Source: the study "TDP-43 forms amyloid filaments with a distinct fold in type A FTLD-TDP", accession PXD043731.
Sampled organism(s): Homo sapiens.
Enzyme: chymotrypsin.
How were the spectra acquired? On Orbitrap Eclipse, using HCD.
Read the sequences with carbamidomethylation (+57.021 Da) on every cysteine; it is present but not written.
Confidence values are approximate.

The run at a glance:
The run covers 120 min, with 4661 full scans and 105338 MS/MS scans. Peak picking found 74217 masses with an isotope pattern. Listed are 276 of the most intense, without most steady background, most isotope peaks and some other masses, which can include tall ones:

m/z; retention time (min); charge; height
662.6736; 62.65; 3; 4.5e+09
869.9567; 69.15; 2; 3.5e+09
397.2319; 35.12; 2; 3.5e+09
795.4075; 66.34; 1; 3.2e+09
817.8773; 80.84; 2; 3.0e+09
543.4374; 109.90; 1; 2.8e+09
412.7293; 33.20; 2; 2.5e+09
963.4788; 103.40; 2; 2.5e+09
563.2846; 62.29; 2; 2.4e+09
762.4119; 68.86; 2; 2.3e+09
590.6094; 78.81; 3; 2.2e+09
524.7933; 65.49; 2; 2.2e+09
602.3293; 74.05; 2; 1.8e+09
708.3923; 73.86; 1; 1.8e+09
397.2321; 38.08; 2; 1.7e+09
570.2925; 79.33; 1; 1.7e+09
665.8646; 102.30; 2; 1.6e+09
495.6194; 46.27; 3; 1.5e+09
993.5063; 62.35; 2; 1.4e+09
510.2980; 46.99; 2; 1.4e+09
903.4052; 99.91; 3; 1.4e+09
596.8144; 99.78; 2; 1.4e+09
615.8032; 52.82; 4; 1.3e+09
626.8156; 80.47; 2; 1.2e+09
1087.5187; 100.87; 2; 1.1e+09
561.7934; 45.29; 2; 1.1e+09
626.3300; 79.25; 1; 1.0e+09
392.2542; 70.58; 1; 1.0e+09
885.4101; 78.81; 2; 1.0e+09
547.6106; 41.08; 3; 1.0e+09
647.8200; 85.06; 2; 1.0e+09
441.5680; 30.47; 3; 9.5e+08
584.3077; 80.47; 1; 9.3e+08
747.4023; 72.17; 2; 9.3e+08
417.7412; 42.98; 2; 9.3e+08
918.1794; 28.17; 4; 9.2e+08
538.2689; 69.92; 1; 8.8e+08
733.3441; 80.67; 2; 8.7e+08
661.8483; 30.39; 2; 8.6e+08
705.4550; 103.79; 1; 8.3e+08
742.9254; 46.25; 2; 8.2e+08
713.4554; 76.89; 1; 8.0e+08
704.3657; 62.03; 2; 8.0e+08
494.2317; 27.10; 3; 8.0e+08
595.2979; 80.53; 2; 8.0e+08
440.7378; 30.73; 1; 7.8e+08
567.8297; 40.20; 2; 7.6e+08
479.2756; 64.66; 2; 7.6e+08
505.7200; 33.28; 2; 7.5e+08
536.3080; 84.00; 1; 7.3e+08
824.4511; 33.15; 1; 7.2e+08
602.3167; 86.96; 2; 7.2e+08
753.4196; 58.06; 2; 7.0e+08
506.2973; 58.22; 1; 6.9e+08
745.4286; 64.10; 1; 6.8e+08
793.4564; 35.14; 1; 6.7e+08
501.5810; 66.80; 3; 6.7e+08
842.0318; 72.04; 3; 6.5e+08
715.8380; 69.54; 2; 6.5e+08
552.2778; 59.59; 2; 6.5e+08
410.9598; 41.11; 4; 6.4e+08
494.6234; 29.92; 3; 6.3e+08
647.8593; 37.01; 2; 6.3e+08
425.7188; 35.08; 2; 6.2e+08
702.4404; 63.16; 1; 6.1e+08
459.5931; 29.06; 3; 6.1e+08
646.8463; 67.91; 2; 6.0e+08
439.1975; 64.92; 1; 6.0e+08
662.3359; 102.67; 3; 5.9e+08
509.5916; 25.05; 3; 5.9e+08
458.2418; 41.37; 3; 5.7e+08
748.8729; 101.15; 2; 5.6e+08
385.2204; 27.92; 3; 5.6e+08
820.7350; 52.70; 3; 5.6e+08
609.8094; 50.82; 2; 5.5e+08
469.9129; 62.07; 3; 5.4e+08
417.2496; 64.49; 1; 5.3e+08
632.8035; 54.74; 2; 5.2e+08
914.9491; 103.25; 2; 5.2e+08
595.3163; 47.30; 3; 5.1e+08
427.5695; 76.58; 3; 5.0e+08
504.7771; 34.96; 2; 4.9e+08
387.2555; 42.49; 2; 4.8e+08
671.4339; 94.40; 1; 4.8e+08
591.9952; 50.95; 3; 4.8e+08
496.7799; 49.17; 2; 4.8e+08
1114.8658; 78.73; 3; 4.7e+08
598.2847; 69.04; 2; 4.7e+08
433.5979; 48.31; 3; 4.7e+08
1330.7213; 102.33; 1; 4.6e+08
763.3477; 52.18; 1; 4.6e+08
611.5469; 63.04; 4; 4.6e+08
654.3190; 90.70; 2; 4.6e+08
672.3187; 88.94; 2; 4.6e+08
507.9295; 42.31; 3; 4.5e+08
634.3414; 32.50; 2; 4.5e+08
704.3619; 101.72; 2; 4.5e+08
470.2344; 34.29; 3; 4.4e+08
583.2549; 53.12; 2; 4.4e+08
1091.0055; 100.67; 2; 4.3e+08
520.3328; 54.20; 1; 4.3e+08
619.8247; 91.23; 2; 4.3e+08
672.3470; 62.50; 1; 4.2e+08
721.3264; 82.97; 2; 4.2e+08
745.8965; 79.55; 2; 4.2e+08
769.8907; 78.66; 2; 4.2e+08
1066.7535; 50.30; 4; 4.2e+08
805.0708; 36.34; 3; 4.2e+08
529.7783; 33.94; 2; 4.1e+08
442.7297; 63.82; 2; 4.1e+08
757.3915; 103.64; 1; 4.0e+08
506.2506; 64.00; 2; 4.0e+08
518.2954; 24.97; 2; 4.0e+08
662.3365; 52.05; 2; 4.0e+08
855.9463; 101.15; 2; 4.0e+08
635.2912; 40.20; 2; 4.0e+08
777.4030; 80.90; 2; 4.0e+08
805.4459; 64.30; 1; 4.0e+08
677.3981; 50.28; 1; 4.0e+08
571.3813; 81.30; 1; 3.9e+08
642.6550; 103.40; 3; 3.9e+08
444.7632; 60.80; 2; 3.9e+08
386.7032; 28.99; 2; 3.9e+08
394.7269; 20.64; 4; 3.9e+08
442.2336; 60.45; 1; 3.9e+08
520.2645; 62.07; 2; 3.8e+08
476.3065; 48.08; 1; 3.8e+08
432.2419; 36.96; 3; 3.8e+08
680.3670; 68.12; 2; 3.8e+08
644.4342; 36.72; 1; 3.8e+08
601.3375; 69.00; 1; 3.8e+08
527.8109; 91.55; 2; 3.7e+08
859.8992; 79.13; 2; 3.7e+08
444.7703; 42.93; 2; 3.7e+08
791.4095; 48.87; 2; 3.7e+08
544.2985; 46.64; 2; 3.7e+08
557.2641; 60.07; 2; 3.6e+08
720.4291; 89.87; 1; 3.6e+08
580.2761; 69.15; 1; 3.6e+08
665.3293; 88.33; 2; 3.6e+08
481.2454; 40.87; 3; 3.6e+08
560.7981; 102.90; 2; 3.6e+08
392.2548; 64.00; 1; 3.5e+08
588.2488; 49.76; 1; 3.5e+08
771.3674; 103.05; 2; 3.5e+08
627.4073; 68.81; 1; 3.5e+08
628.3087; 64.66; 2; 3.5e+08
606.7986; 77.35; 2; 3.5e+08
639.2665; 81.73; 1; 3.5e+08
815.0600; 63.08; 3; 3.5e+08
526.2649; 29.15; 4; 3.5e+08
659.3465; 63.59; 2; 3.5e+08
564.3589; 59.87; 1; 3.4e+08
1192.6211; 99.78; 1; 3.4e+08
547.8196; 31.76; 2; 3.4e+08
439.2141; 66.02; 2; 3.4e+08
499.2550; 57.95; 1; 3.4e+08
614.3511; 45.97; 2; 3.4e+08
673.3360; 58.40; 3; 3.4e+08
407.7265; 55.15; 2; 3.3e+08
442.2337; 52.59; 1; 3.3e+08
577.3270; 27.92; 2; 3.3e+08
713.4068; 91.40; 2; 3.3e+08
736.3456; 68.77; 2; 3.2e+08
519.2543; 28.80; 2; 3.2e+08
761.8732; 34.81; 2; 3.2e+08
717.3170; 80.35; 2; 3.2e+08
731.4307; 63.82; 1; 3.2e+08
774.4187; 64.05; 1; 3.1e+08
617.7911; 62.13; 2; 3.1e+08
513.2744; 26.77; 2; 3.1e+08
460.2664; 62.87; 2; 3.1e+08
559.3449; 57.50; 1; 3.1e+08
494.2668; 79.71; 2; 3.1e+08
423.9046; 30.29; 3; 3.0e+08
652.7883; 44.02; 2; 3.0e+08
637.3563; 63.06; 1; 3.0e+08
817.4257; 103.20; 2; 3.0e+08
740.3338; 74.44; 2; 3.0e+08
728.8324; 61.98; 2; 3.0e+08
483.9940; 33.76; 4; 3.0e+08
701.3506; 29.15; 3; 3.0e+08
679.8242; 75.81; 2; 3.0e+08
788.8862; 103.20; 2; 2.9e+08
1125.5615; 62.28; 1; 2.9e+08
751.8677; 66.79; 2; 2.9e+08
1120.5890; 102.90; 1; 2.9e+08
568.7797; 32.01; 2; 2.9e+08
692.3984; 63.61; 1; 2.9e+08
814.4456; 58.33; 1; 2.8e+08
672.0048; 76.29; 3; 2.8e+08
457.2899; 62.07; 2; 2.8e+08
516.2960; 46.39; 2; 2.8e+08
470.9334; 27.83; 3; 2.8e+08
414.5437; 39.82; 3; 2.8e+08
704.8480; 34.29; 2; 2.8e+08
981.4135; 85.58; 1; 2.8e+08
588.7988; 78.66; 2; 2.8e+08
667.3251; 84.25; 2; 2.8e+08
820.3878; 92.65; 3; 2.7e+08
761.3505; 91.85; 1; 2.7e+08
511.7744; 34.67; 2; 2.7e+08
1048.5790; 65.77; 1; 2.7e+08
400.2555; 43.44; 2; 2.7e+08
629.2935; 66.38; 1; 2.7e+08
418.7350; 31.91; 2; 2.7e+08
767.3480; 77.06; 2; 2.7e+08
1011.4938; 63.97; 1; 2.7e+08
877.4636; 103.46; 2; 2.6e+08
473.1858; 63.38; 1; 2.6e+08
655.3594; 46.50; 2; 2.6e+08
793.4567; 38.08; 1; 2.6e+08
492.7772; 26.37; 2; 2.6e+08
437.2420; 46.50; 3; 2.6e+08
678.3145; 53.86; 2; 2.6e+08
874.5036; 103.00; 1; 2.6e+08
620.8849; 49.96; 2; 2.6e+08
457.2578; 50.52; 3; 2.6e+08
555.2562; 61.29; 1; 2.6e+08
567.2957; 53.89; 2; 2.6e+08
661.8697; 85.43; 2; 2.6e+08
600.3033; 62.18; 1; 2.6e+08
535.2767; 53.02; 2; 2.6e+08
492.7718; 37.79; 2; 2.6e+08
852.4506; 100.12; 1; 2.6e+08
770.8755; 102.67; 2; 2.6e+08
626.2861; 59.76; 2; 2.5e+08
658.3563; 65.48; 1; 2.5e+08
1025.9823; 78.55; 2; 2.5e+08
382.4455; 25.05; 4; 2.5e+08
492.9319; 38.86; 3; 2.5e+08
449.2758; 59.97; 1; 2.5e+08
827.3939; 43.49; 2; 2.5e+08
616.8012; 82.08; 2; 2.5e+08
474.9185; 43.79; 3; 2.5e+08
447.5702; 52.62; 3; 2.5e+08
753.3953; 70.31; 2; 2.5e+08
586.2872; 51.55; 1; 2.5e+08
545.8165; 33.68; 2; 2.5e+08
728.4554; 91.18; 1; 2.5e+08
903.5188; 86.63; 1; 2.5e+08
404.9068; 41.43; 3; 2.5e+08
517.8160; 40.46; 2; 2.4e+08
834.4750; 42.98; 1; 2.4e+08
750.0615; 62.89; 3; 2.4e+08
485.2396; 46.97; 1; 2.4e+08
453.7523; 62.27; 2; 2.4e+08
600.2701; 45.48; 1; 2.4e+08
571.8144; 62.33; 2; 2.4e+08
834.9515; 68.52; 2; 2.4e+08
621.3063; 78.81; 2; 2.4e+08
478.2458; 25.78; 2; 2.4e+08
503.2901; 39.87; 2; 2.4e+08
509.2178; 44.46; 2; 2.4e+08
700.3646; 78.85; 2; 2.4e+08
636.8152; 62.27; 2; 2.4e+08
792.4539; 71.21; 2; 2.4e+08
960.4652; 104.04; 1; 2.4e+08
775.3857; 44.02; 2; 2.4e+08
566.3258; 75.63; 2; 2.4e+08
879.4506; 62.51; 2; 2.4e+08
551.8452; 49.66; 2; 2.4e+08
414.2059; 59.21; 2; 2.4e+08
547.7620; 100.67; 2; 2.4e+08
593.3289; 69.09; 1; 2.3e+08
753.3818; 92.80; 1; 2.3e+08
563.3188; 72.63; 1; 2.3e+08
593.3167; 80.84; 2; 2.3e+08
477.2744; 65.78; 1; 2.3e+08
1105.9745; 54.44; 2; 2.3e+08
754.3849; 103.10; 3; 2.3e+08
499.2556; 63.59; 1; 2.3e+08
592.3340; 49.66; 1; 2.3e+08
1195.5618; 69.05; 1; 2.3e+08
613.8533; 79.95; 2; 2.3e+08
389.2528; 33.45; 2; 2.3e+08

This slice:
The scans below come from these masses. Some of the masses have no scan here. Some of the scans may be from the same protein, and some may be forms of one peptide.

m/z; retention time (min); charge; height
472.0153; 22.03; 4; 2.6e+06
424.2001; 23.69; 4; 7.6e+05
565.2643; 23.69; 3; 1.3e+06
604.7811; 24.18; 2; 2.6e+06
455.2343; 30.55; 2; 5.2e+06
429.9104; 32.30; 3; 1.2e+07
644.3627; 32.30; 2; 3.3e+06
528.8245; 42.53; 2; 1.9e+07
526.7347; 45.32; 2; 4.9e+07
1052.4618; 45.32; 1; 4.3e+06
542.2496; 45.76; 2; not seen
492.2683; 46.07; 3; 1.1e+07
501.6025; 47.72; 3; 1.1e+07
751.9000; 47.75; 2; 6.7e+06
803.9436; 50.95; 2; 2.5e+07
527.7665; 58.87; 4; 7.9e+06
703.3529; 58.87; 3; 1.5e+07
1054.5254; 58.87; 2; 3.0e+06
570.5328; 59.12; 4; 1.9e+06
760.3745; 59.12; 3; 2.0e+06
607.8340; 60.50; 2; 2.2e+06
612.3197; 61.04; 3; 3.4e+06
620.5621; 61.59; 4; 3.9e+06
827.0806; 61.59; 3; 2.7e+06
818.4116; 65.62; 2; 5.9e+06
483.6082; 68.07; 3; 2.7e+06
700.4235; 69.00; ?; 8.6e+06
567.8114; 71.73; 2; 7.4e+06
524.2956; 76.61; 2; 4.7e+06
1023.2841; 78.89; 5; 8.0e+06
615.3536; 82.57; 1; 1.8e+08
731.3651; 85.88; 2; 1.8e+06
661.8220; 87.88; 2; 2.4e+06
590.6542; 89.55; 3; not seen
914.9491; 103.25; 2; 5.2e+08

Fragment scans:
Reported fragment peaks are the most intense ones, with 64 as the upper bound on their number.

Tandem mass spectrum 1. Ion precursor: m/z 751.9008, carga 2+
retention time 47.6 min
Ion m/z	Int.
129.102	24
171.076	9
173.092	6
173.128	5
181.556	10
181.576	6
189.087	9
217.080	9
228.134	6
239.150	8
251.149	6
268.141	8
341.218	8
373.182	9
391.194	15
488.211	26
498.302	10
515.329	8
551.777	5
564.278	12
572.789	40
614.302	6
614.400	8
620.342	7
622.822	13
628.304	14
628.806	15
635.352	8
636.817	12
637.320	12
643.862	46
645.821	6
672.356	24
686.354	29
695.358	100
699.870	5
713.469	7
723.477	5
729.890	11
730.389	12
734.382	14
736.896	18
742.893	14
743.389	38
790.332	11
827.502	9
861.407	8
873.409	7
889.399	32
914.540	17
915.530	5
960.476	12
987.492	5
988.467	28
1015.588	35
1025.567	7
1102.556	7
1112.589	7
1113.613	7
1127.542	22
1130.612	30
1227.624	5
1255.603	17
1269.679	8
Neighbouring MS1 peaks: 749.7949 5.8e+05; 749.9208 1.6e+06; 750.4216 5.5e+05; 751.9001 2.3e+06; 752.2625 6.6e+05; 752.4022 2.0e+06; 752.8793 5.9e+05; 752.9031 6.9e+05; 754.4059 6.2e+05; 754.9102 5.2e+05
Best match: SERDTSNVVRQVL 99%
Source protein: CaM kinase-like vesicle-associated protein (CAMKV, Q8NCB2)
Labelled peaks: a2+ 189.087, b2+ 217.080, QV internal 228.134, y3-H2O+ 341.218, b3+ 373.182, b4+ 488.211, y4-NH3+ 498.302, y4+ 515.329, b10-NH3++ 564.278, b10++ 572.789, y5+ 614.400, b11-NH3++ 628.304, b11-NH3++ iso1 628.806, y11-NH3++ 635.352, b11++ 636.817, b11++ iso1 637.320, y11++ 643.862, b12++ 686.354, y12-NH3++ 699.870, y6+ 713.469, precursor-H2O++ 742.893, precursor-NH3++ 743.389, b7+ 790.332, y7+ 827.502, a8+ 861.407, b8+ 889.399, y8+ 914.540, a9+ 960.476, b9+ 988.467, y9+ 1015.588, b10-NH3+ 1127.542, y10+ 1130.612, b11-NH3+ 1255.603, y11-NH3+ 1269.679

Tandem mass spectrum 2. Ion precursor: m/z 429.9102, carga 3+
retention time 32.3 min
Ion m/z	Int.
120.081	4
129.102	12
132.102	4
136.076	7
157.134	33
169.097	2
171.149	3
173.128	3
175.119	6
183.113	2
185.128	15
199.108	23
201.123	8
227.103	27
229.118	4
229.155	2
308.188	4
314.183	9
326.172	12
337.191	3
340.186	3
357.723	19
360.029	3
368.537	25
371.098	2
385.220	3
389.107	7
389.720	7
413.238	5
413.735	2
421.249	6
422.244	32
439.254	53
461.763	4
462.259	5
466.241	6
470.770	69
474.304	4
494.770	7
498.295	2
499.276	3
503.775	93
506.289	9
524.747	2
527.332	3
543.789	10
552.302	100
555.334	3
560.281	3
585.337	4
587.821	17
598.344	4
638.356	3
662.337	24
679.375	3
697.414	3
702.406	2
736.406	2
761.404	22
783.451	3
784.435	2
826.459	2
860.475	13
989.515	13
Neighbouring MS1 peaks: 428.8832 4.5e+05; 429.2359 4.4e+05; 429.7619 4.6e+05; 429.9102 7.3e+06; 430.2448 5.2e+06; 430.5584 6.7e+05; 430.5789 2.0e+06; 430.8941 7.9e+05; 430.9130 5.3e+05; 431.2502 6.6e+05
Best match: LAPEVVGRQRY 99%
Source protein: CaM kinase-like vesicle-associated protein (CAMKV, Q8NCB2)
Labelled peaks: immonium Y 136.076, a2+ 157.134, AP internal 169.097, b2+ 185.128, PE-CO internal 199.108, EV-CO internal 201.123, PE internal 227.103, EV internal 229.118, PEV internal 326.172, y5++ 340.186, y9+++ 368.537, y6++ 389.720, y7++ 439.254, y3+ 466.241, y8-H2O++ 494.770, y8++ 503.775, y9-NH3++ 543.789, y9++ 552.302, y10++ 587.821, y5-NH3+ 662.337, y6-NH3+ 761.404, y7-NH3+ 860.475, y8-NH3+ 989.515

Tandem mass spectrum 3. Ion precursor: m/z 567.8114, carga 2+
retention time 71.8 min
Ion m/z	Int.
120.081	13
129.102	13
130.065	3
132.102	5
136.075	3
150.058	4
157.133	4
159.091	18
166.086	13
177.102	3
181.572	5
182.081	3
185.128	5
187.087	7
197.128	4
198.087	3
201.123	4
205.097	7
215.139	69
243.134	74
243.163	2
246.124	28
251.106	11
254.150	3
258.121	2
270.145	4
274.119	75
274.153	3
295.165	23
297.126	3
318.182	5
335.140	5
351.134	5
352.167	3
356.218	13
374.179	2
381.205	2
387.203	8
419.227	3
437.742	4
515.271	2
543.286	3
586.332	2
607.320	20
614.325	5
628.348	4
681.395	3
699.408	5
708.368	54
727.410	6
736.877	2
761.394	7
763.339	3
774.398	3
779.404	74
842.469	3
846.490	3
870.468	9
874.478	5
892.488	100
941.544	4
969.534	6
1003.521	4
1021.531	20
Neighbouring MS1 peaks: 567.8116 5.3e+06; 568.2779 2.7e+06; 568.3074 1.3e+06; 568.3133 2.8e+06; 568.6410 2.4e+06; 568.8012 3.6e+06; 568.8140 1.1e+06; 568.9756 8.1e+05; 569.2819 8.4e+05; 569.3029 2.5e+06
Best match: LELATGREVF 99%
Source protein: CaM kinase-like vesicle-associated protein (CAMKV, Q8NCB2)
Labelled peaks: immonium F 120.081, LA-CO internal 157.133, y1+ 166.086, LA internal 185.128, a2+ 215.139, b2+ 243.134, b3+ 356.218, y7-H2O++ 381.205, y8-H2O++ 437.742, y5+ 607.320, y6+ 708.368, y7-H2O+ 761.394, y7+ 779.404, a8+ 842.469, b8+ 870.468, y8-H2O+ 874.478, y8+ 892.488, a9+ 941.544, b9+ 969.534, y9-H2O+ 1003.521, y9+ 1021.531

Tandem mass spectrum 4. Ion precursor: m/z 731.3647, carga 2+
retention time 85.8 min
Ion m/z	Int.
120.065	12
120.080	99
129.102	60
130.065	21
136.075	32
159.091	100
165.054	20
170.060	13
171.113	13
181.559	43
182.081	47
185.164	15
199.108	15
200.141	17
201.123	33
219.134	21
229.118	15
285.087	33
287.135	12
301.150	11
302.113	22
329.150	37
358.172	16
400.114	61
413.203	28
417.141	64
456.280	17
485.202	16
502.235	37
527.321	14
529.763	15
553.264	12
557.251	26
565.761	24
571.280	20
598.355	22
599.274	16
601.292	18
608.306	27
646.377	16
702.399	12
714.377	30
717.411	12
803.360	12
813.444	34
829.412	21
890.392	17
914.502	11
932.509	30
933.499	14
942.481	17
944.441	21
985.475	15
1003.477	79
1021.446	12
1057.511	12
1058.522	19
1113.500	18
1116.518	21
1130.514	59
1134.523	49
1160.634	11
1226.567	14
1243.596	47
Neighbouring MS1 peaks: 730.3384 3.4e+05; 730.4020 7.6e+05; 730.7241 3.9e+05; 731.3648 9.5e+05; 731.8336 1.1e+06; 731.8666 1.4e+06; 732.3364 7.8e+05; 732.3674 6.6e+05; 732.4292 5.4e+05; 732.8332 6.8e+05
Best match: WDDISQAAKDLVT 99%
Source protein: CaM kinase-like vesicle-associated protein (CAMKV, Q8NCB2)
Labelled peaks: y1+ 120.065, immonium W 159.091, y2-H2O+ 201.123, y2+ 219.134, SQA internal 287.135, b2+ 302.113, SQAA internal 358.172, b3+ 417.141, KDLV internal 456.280, b10-NH3++ 557.251, b10++ 565.761, y6+ 646.377, y7+ 717.411, y9-H2O+ 914.502, y9+ 932.509, b10+ 1130.514, b11-NH3+ 1226.567, b11+ 1243.596

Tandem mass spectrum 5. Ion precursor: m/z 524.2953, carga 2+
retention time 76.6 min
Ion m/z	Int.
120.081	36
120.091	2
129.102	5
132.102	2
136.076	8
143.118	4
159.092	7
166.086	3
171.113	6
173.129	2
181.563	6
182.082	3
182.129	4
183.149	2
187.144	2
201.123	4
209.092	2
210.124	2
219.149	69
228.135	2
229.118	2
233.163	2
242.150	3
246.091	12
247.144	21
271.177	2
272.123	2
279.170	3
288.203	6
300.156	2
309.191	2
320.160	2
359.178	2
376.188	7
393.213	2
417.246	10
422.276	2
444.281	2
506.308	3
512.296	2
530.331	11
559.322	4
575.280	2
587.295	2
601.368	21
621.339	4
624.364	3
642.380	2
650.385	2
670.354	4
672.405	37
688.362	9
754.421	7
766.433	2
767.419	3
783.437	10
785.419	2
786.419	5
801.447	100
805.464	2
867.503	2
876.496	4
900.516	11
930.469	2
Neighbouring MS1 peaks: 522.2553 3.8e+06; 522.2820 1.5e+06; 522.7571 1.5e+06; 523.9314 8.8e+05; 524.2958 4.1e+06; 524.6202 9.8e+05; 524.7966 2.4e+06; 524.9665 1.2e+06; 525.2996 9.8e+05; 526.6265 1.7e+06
Best match: FVEAALERL 99%
Source protein: Importin-7 (IPO7, O95373)
Labelled peaks: immonium F 120.081, y1+ 132.102, VE-CO internal 201.123, a2+ 219.149, VE internal 229.118, b2+ 247.144, y2-NH3+ 271.177, EAA internal 272.123, y2+ 288.203, VEA internal 300.156, b3+ 376.188, y3+ 417.246, y4+ 530.331, y5+ 601.368, y6+ 672.405, y7-H2O+ 783.437, y7+ 801.447, y8+ 900.516

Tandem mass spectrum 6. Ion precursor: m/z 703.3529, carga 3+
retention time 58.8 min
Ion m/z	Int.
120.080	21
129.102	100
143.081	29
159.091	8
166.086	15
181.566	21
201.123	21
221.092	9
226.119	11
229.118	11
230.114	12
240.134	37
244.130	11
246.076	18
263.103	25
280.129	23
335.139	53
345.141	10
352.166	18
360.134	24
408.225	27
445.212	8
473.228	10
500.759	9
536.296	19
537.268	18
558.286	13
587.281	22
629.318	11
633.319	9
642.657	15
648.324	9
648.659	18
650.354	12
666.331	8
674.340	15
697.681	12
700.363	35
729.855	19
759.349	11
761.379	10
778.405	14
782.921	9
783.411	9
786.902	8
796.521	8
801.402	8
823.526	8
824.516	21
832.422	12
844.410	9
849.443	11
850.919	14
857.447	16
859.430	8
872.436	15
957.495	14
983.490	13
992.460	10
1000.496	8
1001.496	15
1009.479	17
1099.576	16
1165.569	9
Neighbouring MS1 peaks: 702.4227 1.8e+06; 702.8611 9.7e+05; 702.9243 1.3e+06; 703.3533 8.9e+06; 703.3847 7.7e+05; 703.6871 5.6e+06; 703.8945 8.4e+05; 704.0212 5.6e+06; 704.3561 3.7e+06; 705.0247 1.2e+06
Best match: AASDKNIKDGVCAQIEKNF 99%
Source protein: CaM kinase-like vesicle-associated protein (CAMKV, Q8NCB2)
Labelled peaks: immonium F 120.080, b2+ 143.081, y1+ 166.086, b3+ 230.114, DK internal 244.130, y2-NH3+ 263.103, y2+ 280.129, b4+ 345.141, CAQ internal 360.134, y3+ 408.225, b10++ 500.759, y4+ 537.268, b6+ 587.281, y5-NH3+ 633.319, y5+ 650.354, precursor-NH3+++ 697.681, b7+ 700.363, b14++ 729.855, y6+ 778.405, y7-NH3+ 832.422, y7+ 849.443, b16++ 850.919, y17++ 983.490, y8-NH3+ 992.460, b10+ 1000.496, y8+ 1009.479, b11+ 1099.576, y10+ 1165.569

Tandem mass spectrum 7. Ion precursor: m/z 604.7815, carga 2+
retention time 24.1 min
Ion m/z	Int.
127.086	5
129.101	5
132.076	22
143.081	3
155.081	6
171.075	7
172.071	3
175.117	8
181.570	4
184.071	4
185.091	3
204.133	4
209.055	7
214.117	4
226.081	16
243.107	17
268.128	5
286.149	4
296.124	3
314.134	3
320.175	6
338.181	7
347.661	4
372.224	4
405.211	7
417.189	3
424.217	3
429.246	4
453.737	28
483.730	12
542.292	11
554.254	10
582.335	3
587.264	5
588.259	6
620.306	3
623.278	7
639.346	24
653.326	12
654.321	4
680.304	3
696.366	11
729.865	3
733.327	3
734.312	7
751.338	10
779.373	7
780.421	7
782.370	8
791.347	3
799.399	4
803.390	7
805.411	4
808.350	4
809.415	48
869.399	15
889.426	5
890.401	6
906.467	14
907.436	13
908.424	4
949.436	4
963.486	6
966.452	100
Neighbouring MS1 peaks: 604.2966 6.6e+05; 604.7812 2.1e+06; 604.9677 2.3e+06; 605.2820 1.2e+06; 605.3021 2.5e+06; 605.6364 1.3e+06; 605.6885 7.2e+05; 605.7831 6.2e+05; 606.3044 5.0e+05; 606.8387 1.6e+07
Best match: NQPSEVTDRY 99%
Source protein: CaM kinase-like vesicle-associated protein (CAMKV, Q8NCB2)
Labelled peaks: b2-NH3+ 226.081, b2+ 243.107, PSE-H2O internal 296.124, PSE internal 314.134, y2+ 338.181, y8++ 483.730, y4+ 554.254, y5+ 653.326, y6+ 782.370, y7+ 869.399, y8-NH3+ 949.436, y8+ 966.452

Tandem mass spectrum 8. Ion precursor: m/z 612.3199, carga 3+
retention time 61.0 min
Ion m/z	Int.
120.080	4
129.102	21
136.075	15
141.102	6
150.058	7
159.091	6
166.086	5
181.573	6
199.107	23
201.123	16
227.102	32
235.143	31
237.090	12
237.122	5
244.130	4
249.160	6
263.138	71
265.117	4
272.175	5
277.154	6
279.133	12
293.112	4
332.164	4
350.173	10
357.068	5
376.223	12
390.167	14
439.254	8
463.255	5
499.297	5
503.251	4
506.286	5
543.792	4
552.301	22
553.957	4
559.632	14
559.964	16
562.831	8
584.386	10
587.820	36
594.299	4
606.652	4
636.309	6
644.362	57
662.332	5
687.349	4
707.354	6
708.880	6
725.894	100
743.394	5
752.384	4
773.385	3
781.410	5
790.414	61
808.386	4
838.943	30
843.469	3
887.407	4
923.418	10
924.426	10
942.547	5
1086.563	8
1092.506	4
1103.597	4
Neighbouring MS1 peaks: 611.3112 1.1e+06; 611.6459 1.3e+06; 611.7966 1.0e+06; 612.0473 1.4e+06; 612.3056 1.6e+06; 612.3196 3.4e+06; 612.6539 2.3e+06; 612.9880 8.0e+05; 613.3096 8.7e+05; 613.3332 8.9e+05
Relative to scan 2, this peptide measures about 547.23 Da heavier. Shared peaks include that scan's y7++, y9++ and y10++.
Best match: GTPEYLAPEVVGRQRY 90%
Source protein: CaM kinase-like vesicle-associated protein (CAMKV, Q8NCB2)
Labelled peaks: immonium Y 136.075, TP internal 199.107, PE internal 227.102, YL-CO internal 249.160, EY-CO internal 265.117, YL internal 277.154, EY internal 293.112, PEY internal 390.167, y7++ 439.254, PEYL internal 503.251, y9-NH3++ 543.792, y9++ 552.301, y14+++ 559.632, y14+++ iso1 559.964, y10++ 587.820, y11++ 644.362, y5-NH3+ 662.332, y12++ 725.894, y13-H2O++ 781.410, y13++ 790.414, y14++ 838.943, y9-NH3+ 1086.563, y9+ 1103.597

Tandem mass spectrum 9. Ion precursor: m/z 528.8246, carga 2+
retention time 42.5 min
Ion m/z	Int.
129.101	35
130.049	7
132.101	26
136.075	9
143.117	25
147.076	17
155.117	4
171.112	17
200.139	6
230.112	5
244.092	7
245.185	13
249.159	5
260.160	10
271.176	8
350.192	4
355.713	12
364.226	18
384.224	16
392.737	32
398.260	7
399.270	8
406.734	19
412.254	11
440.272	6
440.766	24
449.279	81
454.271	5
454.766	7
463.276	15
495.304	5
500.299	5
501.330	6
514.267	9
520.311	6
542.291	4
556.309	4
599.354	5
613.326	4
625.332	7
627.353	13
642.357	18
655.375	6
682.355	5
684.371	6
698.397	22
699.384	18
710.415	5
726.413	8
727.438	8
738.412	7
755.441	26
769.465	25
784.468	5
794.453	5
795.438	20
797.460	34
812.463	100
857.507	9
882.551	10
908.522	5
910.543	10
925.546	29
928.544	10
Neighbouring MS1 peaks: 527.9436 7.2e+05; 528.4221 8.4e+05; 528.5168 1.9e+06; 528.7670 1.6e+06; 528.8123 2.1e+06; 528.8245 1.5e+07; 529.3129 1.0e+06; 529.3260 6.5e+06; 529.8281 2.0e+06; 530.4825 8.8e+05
Best match: KAAKNEIGIL 99%
Source protein: CaM kinase-like vesicle-associated protein (CAMKV, Q8NCB2)
Labelled peaks: y1+ 132.101, b2+ 200.139, y2+ 245.185, b3+ 271.176, b4+ 399.270, b8++ 406.734, b9-H2O++ 454.271, b9-NH3++ 454.766, b9++ 463.276, b5-H2O+ 495.304, precursor-NH3++ 520.311, b6-NH3+ 625.332, b6+ 642.357, b7-NH3+ 738.412, b7+ 755.441, a8+ 784.468, b8-H2O+ 794.453, b8-NH3+ 795.438, b8+ 812.463, y8+ 857.507, b9-NH3+ 908.522, b9+ 925.546, y9+ 928.544

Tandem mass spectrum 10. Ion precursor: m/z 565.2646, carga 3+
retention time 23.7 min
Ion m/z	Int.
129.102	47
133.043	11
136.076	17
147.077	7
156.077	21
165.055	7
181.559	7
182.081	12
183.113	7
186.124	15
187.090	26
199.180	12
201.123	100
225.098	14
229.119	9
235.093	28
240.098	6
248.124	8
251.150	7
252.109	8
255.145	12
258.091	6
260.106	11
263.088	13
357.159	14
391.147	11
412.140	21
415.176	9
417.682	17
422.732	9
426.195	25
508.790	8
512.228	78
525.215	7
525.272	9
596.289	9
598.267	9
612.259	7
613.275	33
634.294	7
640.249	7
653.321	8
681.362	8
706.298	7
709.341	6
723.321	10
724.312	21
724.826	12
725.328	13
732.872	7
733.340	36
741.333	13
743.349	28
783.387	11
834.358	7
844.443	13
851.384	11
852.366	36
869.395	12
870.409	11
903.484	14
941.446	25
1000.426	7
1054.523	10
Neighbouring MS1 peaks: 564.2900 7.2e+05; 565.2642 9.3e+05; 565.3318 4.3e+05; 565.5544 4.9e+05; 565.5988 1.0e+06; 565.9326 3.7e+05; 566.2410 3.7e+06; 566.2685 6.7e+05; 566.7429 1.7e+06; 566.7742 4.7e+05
Best match: DLCNHIASGKKCQY 99%
Source protein: Zinc finger CCCH domain-containing protein 7A (ZC3H7A, Q8IWR0)
Labelled peaks: immonium C(cam) 133.043, immonium Y 136.076, y1+ 182.081, a2+ 201.123, b2+ 229.119, CNH internal 412.140, y4+ 598.267, a5+ 612.259, b5+ 640.249, y11++ 653.321, y5-NH3+ 709.341, y12-NH3++ 724.826, y12-NH3++ iso1 725.328, y12++ 733.340, y6+ 783.387, y7+ 870.409, y8+ 941.446, y9+ 1054.523

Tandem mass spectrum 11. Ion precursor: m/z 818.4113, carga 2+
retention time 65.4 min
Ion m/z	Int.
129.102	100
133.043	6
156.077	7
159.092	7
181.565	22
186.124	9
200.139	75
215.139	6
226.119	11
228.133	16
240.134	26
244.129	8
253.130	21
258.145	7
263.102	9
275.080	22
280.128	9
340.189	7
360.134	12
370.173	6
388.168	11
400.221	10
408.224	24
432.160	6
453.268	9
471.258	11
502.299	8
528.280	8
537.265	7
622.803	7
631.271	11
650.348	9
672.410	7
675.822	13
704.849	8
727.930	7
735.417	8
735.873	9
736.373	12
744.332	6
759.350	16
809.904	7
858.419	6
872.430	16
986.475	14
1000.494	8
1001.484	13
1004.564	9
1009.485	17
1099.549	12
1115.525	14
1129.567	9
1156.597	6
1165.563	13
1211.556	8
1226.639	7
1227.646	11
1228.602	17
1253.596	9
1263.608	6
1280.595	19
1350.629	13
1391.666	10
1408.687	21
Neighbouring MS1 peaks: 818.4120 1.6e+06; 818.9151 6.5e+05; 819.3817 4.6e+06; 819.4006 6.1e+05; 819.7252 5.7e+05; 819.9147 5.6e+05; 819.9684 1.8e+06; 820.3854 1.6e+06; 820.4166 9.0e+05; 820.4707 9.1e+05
Relative to scan 6, this peptide measures about 472.23 Da lighter. Shared peaks include scan 6's y2+, y3+, y4+, y5+, y8+ and y10+. Moved by the same mass: scan 6's b7+ to 228.133 (b2+ here), b10+ to 528.280 (b5+ here).
Best match: NIKDGVCAQIEKNF 99%
Source protein: CaM kinase-like vesicle-associated protein (CAMKV, Q8NCB2)
Labelled peaks: immonium C(cam) 133.043, a2+ 200.139, b2+ 228.133, y2-NH3+ 263.102, y2+ 280.128, CAQ internal 360.134, GVCA internal 388.168, KDGV internal 400.221, y3+ 408.224, b4+ 471.258, b5+ 528.280, y4+ 537.265, y5+ 650.348, y12++ 704.849, b13++ 735.873, b13++ iso1 736.373, precursor-NH3++ 809.904, b8+ 858.419, b9+ 986.475, y8+ 1009.485, b10+ 1099.549, y10+ 1165.563, b11-NH3+ 1211.556, b11+ 1228.602, y11+ 1280.595, y12-NH3+ 1391.666, y12+ 1408.687

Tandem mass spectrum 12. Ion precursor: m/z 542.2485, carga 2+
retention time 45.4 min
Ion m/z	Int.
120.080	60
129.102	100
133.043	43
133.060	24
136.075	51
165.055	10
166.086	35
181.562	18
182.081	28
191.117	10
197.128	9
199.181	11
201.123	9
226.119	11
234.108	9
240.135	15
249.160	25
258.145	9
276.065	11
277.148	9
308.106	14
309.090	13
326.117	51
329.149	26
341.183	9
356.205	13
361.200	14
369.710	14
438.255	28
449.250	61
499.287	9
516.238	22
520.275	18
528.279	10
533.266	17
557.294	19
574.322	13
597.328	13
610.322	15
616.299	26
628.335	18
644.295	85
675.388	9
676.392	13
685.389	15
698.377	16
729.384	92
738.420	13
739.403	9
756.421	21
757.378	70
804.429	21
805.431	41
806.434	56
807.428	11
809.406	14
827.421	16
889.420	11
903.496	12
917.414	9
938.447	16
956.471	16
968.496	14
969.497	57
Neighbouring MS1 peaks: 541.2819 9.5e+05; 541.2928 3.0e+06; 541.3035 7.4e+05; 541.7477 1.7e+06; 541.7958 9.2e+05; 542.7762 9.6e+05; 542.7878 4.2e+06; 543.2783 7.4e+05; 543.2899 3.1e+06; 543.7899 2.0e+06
Best match: RQACQICF at M+1 99%
Source protein: Zinc finger CCCH domain-containing protein 7A (ZC3H7A, Q8IWR0)
Labelled peaks: immonium F 120.080, immonium C(cam) 133.043, y1+ 166.086, y2-H2O+ 308.106, y2+ 326.117, b3+ 356.205, b4+ 516.238, a5+ 616.299, b5+ 644.295, a6+ 729.384, b6+ 757.378, a7+ 889.420, b7+ 917.414

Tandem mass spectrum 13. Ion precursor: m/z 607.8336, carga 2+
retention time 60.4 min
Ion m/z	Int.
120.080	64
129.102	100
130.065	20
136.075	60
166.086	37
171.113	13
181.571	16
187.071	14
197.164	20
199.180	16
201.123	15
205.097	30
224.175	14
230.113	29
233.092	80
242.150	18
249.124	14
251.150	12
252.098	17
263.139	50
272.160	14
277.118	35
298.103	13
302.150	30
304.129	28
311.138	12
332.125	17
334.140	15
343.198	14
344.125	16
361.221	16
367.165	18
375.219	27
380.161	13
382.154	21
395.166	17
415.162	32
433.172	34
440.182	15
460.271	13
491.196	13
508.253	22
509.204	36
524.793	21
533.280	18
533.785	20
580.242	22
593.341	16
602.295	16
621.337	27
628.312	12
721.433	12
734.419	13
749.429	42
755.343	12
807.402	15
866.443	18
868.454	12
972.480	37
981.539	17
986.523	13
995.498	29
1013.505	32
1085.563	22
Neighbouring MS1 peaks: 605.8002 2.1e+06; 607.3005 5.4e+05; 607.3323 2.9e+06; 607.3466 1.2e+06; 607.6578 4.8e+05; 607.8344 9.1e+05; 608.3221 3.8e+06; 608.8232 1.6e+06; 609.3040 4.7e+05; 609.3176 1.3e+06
Best match: KLLQEHLGEF at M+1 99%
Source protein: Zinc finger CCCH domain-containing protein 7A (ZC3H7A, Q8IWR0)
Labelled peaks: immonium F 120.080, y1+ 166.086, b2-H2O+ 224.175, y2-H2O+ 277.118, y3-H2O+ 334.140, b6++ 375.219, QEH internal 395.166, b8++ 460.271, LQEH internal 508.253, b9++ 524.793, y5+ 602.295, a6+ 721.433, b6+ 749.429, y8+ 972.480, y9+ 1085.563

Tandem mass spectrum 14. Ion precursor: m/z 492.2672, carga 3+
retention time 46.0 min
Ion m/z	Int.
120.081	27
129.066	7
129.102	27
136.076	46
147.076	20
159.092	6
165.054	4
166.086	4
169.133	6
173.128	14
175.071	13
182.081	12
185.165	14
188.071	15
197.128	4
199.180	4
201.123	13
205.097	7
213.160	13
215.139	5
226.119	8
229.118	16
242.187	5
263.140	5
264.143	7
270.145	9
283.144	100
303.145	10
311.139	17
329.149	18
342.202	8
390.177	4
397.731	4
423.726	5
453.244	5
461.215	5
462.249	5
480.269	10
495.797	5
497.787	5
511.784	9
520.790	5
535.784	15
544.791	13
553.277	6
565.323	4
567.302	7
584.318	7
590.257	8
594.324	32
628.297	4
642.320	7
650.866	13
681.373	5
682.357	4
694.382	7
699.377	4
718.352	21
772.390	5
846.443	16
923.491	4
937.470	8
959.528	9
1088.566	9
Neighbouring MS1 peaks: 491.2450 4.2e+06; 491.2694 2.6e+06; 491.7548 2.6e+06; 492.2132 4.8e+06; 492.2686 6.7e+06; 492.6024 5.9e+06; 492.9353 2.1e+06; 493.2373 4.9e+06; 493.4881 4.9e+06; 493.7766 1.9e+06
Best match: SSIVEIKKEASHF 99%
Source protein: Synaptosomal-associated protein 47 (SNAP47, Q5SQN1)
Labelled peaks: immonium F 120.081, a2+ 147.076, y1+ 166.086, b2+ 175.071, b3-H2O+ 270.145, y2+ 303.145, IVE internal 342.202, y3+ 390.177, y7++ 423.726, y4+ 461.215, y8++ 480.269, y9-H2O++ 535.784, y9++ 544.791, y5+ 590.257, y10++ 594.324, y11++ 650.866, y12++ 694.382, y6+ 718.352, y7+ 846.443, y8+ 959.528, y9+ 1088.566

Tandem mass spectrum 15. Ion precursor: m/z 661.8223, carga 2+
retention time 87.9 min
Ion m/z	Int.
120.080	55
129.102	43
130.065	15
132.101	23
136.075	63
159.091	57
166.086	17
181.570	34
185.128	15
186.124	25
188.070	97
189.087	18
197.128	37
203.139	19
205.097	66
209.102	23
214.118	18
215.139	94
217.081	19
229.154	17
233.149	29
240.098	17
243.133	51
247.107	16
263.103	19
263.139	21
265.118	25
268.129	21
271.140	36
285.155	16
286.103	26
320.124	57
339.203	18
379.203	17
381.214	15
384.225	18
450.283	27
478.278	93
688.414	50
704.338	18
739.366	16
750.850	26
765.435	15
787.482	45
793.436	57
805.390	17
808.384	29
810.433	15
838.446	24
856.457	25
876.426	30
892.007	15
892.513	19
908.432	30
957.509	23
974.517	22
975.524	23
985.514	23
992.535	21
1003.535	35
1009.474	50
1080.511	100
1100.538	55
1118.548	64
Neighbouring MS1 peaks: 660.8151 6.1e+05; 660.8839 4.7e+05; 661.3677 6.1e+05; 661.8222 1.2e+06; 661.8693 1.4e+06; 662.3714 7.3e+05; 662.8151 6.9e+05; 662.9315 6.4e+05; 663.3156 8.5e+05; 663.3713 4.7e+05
Best match: ELATGREVFDW 99%
Source protein: CaM kinase-like vesicle-associated protein (CAMKV, Q8NCB2)
Labelled peaks: immonium F 120.080, immonium W 159.091, y1+ 205.097, a2+ 215.139, b2+ 243.133, y2+ 320.124, b7-H2O+ 739.366, b8-H2O+ 838.446, b8+ 856.457, y7+ 908.432, a9+ 975.524, b9-H2O+ 985.514, b9+ 1003.535, y8+ 1009.474, y9+ 1080.511, b10-H2O+ 1100.538, b10+ 1118.548

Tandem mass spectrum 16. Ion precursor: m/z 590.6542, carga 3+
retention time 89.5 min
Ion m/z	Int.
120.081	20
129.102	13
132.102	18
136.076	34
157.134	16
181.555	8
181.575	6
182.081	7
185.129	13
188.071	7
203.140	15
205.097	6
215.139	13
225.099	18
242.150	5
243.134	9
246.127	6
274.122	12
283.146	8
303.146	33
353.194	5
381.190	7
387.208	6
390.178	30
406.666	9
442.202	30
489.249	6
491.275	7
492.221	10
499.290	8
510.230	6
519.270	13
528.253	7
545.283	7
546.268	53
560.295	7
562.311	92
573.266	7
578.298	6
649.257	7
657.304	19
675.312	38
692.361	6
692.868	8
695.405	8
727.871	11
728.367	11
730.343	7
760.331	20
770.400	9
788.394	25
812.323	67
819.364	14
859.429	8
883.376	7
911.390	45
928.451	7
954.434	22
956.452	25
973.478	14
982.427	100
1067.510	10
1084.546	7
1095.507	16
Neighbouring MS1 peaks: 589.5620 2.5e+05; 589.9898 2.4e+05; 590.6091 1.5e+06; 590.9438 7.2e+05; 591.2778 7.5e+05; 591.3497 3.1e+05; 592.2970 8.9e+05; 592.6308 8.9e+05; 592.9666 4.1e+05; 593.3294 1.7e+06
Best match: IDDREMPVKVEAAIAL 90%
Source protein: Importin-7 (IPO7, O95373)
Labelled peaks: y1+ 132.102, y2-H2O+ 185.129, y2+ 203.140, b13++ 727.871, b13++ iso1 728.367, b6+ 760.331, b8+ 956.452, b9+ 1084.546
Another precursor seems to contribute: YFDRDDVALEGVSHF/3 at m/z 590.61, with y2+ 303.146, y3+ 390.178, y4+ 489.249, y5+ 546.268, y6+ 675.312, y7+ 788.394, b6+ 812.323, y8+ 859.429, b7+ 911.390, b8+ 982.427, b9+ 1095.507

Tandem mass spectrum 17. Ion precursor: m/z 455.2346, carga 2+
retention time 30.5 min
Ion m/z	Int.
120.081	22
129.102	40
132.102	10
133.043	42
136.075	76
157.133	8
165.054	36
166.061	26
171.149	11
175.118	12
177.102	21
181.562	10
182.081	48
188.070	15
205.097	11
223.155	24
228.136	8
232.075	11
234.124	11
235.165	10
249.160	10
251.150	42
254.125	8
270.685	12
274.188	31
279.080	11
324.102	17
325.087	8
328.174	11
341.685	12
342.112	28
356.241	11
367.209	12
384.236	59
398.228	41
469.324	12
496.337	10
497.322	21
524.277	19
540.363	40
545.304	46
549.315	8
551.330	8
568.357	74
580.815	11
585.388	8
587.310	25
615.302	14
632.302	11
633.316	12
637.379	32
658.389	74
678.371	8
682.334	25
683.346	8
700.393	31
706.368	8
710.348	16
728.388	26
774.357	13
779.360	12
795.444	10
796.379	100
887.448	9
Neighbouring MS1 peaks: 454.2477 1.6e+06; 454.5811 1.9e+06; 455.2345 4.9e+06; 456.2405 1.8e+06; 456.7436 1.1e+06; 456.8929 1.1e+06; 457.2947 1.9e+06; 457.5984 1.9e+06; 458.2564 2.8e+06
Best match: INRIACY 99%
Source protein: Zinc finger CCCH domain-containing protein 7A (ZC3H7A, Q8IWR0)
Labelled peaks: immonium C(cam) 133.043, immonium Y 136.075, y1+ 182.081, b2+ 228.136, b4++ 249.160, y2-H2O+ 324.102, y2+ 342.112, a3+ 356.241, b3-NH3+ 367.209, b3+ 384.236, a4+ 469.324, b4+ 497.322, a5+ 540.363, b5-NH3+ 551.330, b5+ 568.357, y5+ 682.334, a6+ 700.393, b6+ 728.388, y6-NH3+ 779.360, y6+ 796.379

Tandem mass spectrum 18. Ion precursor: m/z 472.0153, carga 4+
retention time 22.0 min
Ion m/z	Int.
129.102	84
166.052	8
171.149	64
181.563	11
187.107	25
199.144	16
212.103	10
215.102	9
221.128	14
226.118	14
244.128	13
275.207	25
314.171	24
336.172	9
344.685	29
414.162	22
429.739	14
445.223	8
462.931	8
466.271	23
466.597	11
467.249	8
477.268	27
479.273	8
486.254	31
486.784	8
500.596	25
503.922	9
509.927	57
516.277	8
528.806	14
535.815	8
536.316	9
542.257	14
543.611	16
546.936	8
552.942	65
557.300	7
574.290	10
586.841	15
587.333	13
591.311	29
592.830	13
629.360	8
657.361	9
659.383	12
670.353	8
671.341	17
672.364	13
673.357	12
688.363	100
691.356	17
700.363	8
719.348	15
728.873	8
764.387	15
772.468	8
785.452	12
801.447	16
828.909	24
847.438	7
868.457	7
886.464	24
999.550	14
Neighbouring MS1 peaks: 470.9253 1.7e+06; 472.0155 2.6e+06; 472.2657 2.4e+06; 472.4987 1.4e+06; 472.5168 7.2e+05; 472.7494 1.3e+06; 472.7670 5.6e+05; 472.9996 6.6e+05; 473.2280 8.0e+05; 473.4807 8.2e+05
Best match: unidentified

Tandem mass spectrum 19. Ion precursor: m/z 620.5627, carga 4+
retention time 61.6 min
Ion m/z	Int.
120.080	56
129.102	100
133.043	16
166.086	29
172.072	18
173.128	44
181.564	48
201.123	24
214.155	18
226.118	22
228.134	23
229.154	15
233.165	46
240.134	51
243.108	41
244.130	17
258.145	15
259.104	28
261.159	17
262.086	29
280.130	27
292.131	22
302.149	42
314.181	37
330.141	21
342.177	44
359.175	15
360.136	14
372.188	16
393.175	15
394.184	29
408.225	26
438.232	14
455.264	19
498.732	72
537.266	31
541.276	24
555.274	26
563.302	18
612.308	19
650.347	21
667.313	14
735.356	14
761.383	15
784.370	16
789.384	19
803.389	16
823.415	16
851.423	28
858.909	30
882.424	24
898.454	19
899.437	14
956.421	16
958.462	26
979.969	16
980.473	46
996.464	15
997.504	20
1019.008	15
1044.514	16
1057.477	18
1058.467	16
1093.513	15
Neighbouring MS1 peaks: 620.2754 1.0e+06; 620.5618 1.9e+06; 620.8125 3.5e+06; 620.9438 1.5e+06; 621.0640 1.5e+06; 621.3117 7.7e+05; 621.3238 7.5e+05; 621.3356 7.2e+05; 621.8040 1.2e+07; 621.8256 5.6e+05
Against scan 6, this peptide measures about 371.18 Da heavier. Recurring here: scan 6's y1+, y2+, y3+, y4+ and y5+. Shifted by that mass: scan 6's b6+ to 958.462 (b10+ here).
Best match: ISGNAASDKNIKDGVCAQIEKNF 99%
Source protein: CaM kinase-like vesicle-associated protein (CAMKV, Q8NCB2)
Labelled peaks: immonium F 120.080, immonium C(cam) 133.043, y1+ 166.086, a2+ 173.128, b2+ 201.123, b3-H2O+ 240.134, GNA internal 243.108, b3+ 258.145, SGN internal 259.104, y2+ 280.130, SGNA internal 330.141, CAQ internal 360.136, b4+ 372.188, y3+ 408.225, y4+ 537.266, y5+ 650.347, y13++ 761.383, y22+++ 789.384, b17++ 851.423, b10+ 958.462, y18++ 1019.008

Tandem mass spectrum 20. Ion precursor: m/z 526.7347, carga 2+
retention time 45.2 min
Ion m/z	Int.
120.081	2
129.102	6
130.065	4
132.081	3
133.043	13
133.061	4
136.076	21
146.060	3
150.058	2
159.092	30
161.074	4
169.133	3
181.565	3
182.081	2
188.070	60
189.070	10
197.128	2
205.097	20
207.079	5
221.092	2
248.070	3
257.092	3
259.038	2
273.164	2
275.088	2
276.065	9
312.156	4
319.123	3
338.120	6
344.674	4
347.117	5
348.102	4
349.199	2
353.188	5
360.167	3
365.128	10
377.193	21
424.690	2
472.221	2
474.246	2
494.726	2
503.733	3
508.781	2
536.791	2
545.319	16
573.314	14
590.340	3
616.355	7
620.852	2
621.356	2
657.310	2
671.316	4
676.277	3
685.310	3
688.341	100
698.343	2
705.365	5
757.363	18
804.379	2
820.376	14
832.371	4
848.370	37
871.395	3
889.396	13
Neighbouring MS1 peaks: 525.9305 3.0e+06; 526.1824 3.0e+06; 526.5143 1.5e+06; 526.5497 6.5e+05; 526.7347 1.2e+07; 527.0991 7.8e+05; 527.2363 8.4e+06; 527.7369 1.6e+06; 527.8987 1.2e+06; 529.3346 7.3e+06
Best match: YGRPVDCW 99%
Source protein: CaM kinase-like vesicle-associated protein (CAMKV, Q8NCB2)
Labelled peaks: immonium C(cam) 133.043, immonium Y 136.076, immonium W 159.092, PV-CO internal 169.133, PV internal 197.128, y1+ 205.097, b2+ 221.092, DC-CO internal 248.070, DC internal 276.065, PVD internal 312.156, b6++ 344.674, y2-H2O+ 347.117, a3+ 349.199, b3-NH3+ 360.167, y2+ 365.128, b3+ 377.193, b7++ 424.690, b4+ 474.246, a5+ 545.319, b5+ 573.314, b6-NH3+ 671.316, y5+ 676.277, b6+ 688.341, a7+ 820.376, y6+ 832.371, b7+ 848.370, y7-H2O+ 871.395, y7+ 889.396

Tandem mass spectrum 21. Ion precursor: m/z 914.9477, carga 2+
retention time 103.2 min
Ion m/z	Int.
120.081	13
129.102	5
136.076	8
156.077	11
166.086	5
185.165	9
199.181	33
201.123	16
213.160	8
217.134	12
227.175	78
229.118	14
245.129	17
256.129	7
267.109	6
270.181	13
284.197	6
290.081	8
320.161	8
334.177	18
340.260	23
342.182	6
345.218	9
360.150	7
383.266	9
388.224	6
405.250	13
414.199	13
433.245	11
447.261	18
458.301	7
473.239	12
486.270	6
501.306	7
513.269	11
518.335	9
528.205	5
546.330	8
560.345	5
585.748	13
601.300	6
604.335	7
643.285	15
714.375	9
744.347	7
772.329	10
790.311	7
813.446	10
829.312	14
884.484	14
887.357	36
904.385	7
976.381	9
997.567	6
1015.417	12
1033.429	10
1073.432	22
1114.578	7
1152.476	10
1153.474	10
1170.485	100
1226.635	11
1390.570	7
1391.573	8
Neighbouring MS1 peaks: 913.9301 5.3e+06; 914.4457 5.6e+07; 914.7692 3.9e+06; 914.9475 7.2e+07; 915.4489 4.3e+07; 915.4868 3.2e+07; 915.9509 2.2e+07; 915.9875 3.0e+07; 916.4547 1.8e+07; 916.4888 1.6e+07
Best match: ILLVGYPPFWDEDQH 90%
Labelled peaks: immonium F 120.081, immonium Y 136.076, y1+ 156.077, LV-CO internal 185.165, a2+ 199.181, LV internal 213.160, PF-CO internal 217.134, b2+ 227.175, PF internal 245.129, y2-NH3+ 267.109, LVG internal 270.181, VGY internal 320.161, b3+ 340.260, PPF internal 342.182, LLVG internal 383.266, LVGY internal 433.245, y4+ 528.205, y9++ 585.748, PPFWD internal 643.285, PPFWDE internal 772.329, y6+ 829.312, y7+ 976.381, y8+ 1073.432, y9-H2O+ 1152.476, y9-H2O+ iso1 1153.474, y9+ 1170.485, y11+ 1390.570, y11+ iso1 1391.573

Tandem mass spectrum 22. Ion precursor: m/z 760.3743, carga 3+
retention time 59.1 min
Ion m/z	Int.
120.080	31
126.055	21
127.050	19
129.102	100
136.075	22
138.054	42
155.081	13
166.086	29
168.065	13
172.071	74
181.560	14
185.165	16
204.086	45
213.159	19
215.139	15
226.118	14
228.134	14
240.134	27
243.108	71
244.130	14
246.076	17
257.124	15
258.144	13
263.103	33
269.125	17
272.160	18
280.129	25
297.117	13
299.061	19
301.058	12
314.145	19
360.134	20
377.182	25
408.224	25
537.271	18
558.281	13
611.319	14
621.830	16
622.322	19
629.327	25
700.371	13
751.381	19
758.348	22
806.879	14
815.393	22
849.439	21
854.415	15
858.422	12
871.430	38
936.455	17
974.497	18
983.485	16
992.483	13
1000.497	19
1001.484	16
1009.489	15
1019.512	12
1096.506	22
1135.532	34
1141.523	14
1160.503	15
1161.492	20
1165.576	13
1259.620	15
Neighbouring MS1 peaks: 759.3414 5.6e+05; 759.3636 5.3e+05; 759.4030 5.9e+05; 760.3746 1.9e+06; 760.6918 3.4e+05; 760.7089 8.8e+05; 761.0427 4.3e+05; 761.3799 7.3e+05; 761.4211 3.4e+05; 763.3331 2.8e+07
Relative to scan 6, the neutral mass is about 171.06 Da heavier. The peaks in common include that scan's y1+, y2+, y3+, y4+, y7+, y8+, y10+ and y17++. Moved by the same mass, divided by the ion's charge: scan 6's b2+ to 314.145 (b4+ here), b6+ to 758.348 (b8+ here), b7+ to 871.430 (b9+ here), b14++ to 815.393 (b16++ here), b16++ to 936.455 (b18++ here).
Best match: GNAASDKNIKDGVCAQIEKNF 99%
Source protein: CaM kinase-like vesicle-associated protein (CAMKV, Q8NCB2)
Labelled peaks: immonium F 120.080, y1+ 166.086, b2+ 172.071, b3+ 243.108, NAA internal 257.124, y2-NH3+ 263.103, y2+ 280.129, b4-NH3+ 297.117, b4+ 314.145, CAQ internal 360.134, y3+ 408.224, y4+ 537.271, b8+ 758.348, b16-NH3++ 806.879, b16++ 815.393, y7+ 849.439, b9-NH3+ 854.415, b9+ 871.430, b18++ 936.455, y17-H2O++ 974.497, y17++ 983.485, b19++ 1000.497, y8+ 1009.489, y10+ 1165.576

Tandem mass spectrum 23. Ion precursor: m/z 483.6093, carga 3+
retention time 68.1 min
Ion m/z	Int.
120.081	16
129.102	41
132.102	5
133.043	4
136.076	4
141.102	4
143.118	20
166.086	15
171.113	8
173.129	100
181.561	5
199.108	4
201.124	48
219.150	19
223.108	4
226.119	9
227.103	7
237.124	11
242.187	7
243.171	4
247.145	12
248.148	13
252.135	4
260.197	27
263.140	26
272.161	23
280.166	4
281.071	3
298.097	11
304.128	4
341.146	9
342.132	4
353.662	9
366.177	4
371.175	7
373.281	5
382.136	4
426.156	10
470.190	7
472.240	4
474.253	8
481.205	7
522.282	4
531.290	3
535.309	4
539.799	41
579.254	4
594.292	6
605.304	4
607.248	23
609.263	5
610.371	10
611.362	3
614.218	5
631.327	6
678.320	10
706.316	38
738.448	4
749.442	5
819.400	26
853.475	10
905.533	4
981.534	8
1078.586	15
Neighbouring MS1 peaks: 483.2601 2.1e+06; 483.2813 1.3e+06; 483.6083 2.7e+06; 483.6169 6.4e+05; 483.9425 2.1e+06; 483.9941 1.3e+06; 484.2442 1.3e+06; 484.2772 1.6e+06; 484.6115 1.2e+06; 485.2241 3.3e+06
Best match: SLAVPQDEHVIKL 99%
Source protein: Zinc finger CCCH domain-containing protein 7A (ZC3H7A, Q8IWR0)
Labelled peaks: y1+ 132.102, a2+ 173.129, b2+ 201.124, y2-H2O+ 242.187, y2-NH3+ 243.171, y2+ 260.197, b3+ 272.161, PQD internal 341.146, EHV internal 366.177, y3+ 373.281, DEH internal 382.136, PQDE internal 470.190, DEHV internal 481.205, y9-NH3++ 531.290, y9++ 539.799, PQDEH internal 607.248, PQDEHV internal 706.316, y6+ 738.448, y7+ 853.475, y8+ 981.534, y9+ 1078.586

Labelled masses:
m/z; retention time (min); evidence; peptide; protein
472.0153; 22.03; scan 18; not assigned; -
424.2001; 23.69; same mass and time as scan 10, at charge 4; DLCNHIASGKKCQY; ZC3H7A
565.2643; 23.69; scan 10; DLCNHIASGKKCQY; ZC3H7A
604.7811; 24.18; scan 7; NQPSEVTDRY; CAMKV
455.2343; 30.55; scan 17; INRIACY; ZC3H7A
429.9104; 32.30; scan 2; LAPEVVGRQRY; CAMKV
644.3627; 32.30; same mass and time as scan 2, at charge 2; LAPEVVGRQRY; CAMKV
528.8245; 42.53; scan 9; KAAKNEIGIL; CAMKV
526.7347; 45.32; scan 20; YGRPVDCW; CAMKV
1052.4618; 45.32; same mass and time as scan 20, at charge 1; YGRPVDCW; CAMKV
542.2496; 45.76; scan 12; RQACQICF at M+1; ZC3H7A
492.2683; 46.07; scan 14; SSIVEIKKEASHF; SNAP47
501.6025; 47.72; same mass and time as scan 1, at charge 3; SERDTSNVVRQVL; CAMKV
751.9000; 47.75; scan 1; SERDTSNVVRQVL; CAMKV
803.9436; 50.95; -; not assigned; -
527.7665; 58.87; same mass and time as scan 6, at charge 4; AASDKNIKDGVCAQIEKNF; CAMKV
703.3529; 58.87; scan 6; AASDKNIKDGVCAQIEKNF; CAMKV
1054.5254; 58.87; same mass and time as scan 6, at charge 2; AASDKNIKDGVCAQIEKNF; CAMKV
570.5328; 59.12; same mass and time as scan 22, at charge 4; GNAASDKNIKDGVCAQIEKNF; CAMKV
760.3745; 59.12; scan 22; GNAASDKNIKDGVCAQIEKNF; CAMKV
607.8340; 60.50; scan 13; KLLQEHLGEF at M+1; ZC3H7A
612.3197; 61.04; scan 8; GTPEYLAPEVVGRQRY; CAMKV
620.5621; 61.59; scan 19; ISGNAASDKNIKDGVCAQIEKNF; CAMKV
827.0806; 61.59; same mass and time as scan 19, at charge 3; ISGNAASDKNIKDGVCAQIEKNF; CAMKV
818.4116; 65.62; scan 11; NIKDGVCAQIEKNF; CAMKV
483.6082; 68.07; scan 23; SLAVPQDEHVIKL; ZC3H7A
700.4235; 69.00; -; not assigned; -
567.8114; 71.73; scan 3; LELATGREVF; CAMKV
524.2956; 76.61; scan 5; FVEAALERL; IPO7
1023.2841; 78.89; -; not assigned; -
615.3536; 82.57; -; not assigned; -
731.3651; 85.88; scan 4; WDDISQAAKDLVT; CAMKV
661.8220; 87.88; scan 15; ELATGREVFDW; CAMKV
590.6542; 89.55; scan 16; IDDREMPVKVEAAIAL; IPO7
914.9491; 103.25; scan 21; ILLVGYPPFWDEDQH; -

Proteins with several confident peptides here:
- Scans 1, 2, 3, 4, 6, 7, 8, 9, 11, 15, 19, 20 and 22: 13 peptides of CaM kinase-like vesicle-associated protein (CAMKV, Q8NCB2). These scans cover residues 15-24, 65-74, 99-110, 118-130, 182-204, 252-264 and 286-308 of its 501 residues.
- Scans 5 and 16: 2 peptides of Importin-7 (IPO7, O95373). These scans cover residues 506-521 and 761-769 of its 1038 residues.
- Scans 10, 12, 13, 17 and 23: 5 peptides of Zinc finger CCCH domain-containing protein 7A (ZC3H7A, Q8IWR0). These scans cover residues 93-99, 150-162, 443-450, 559-568 and 773-786 of its 971 residues.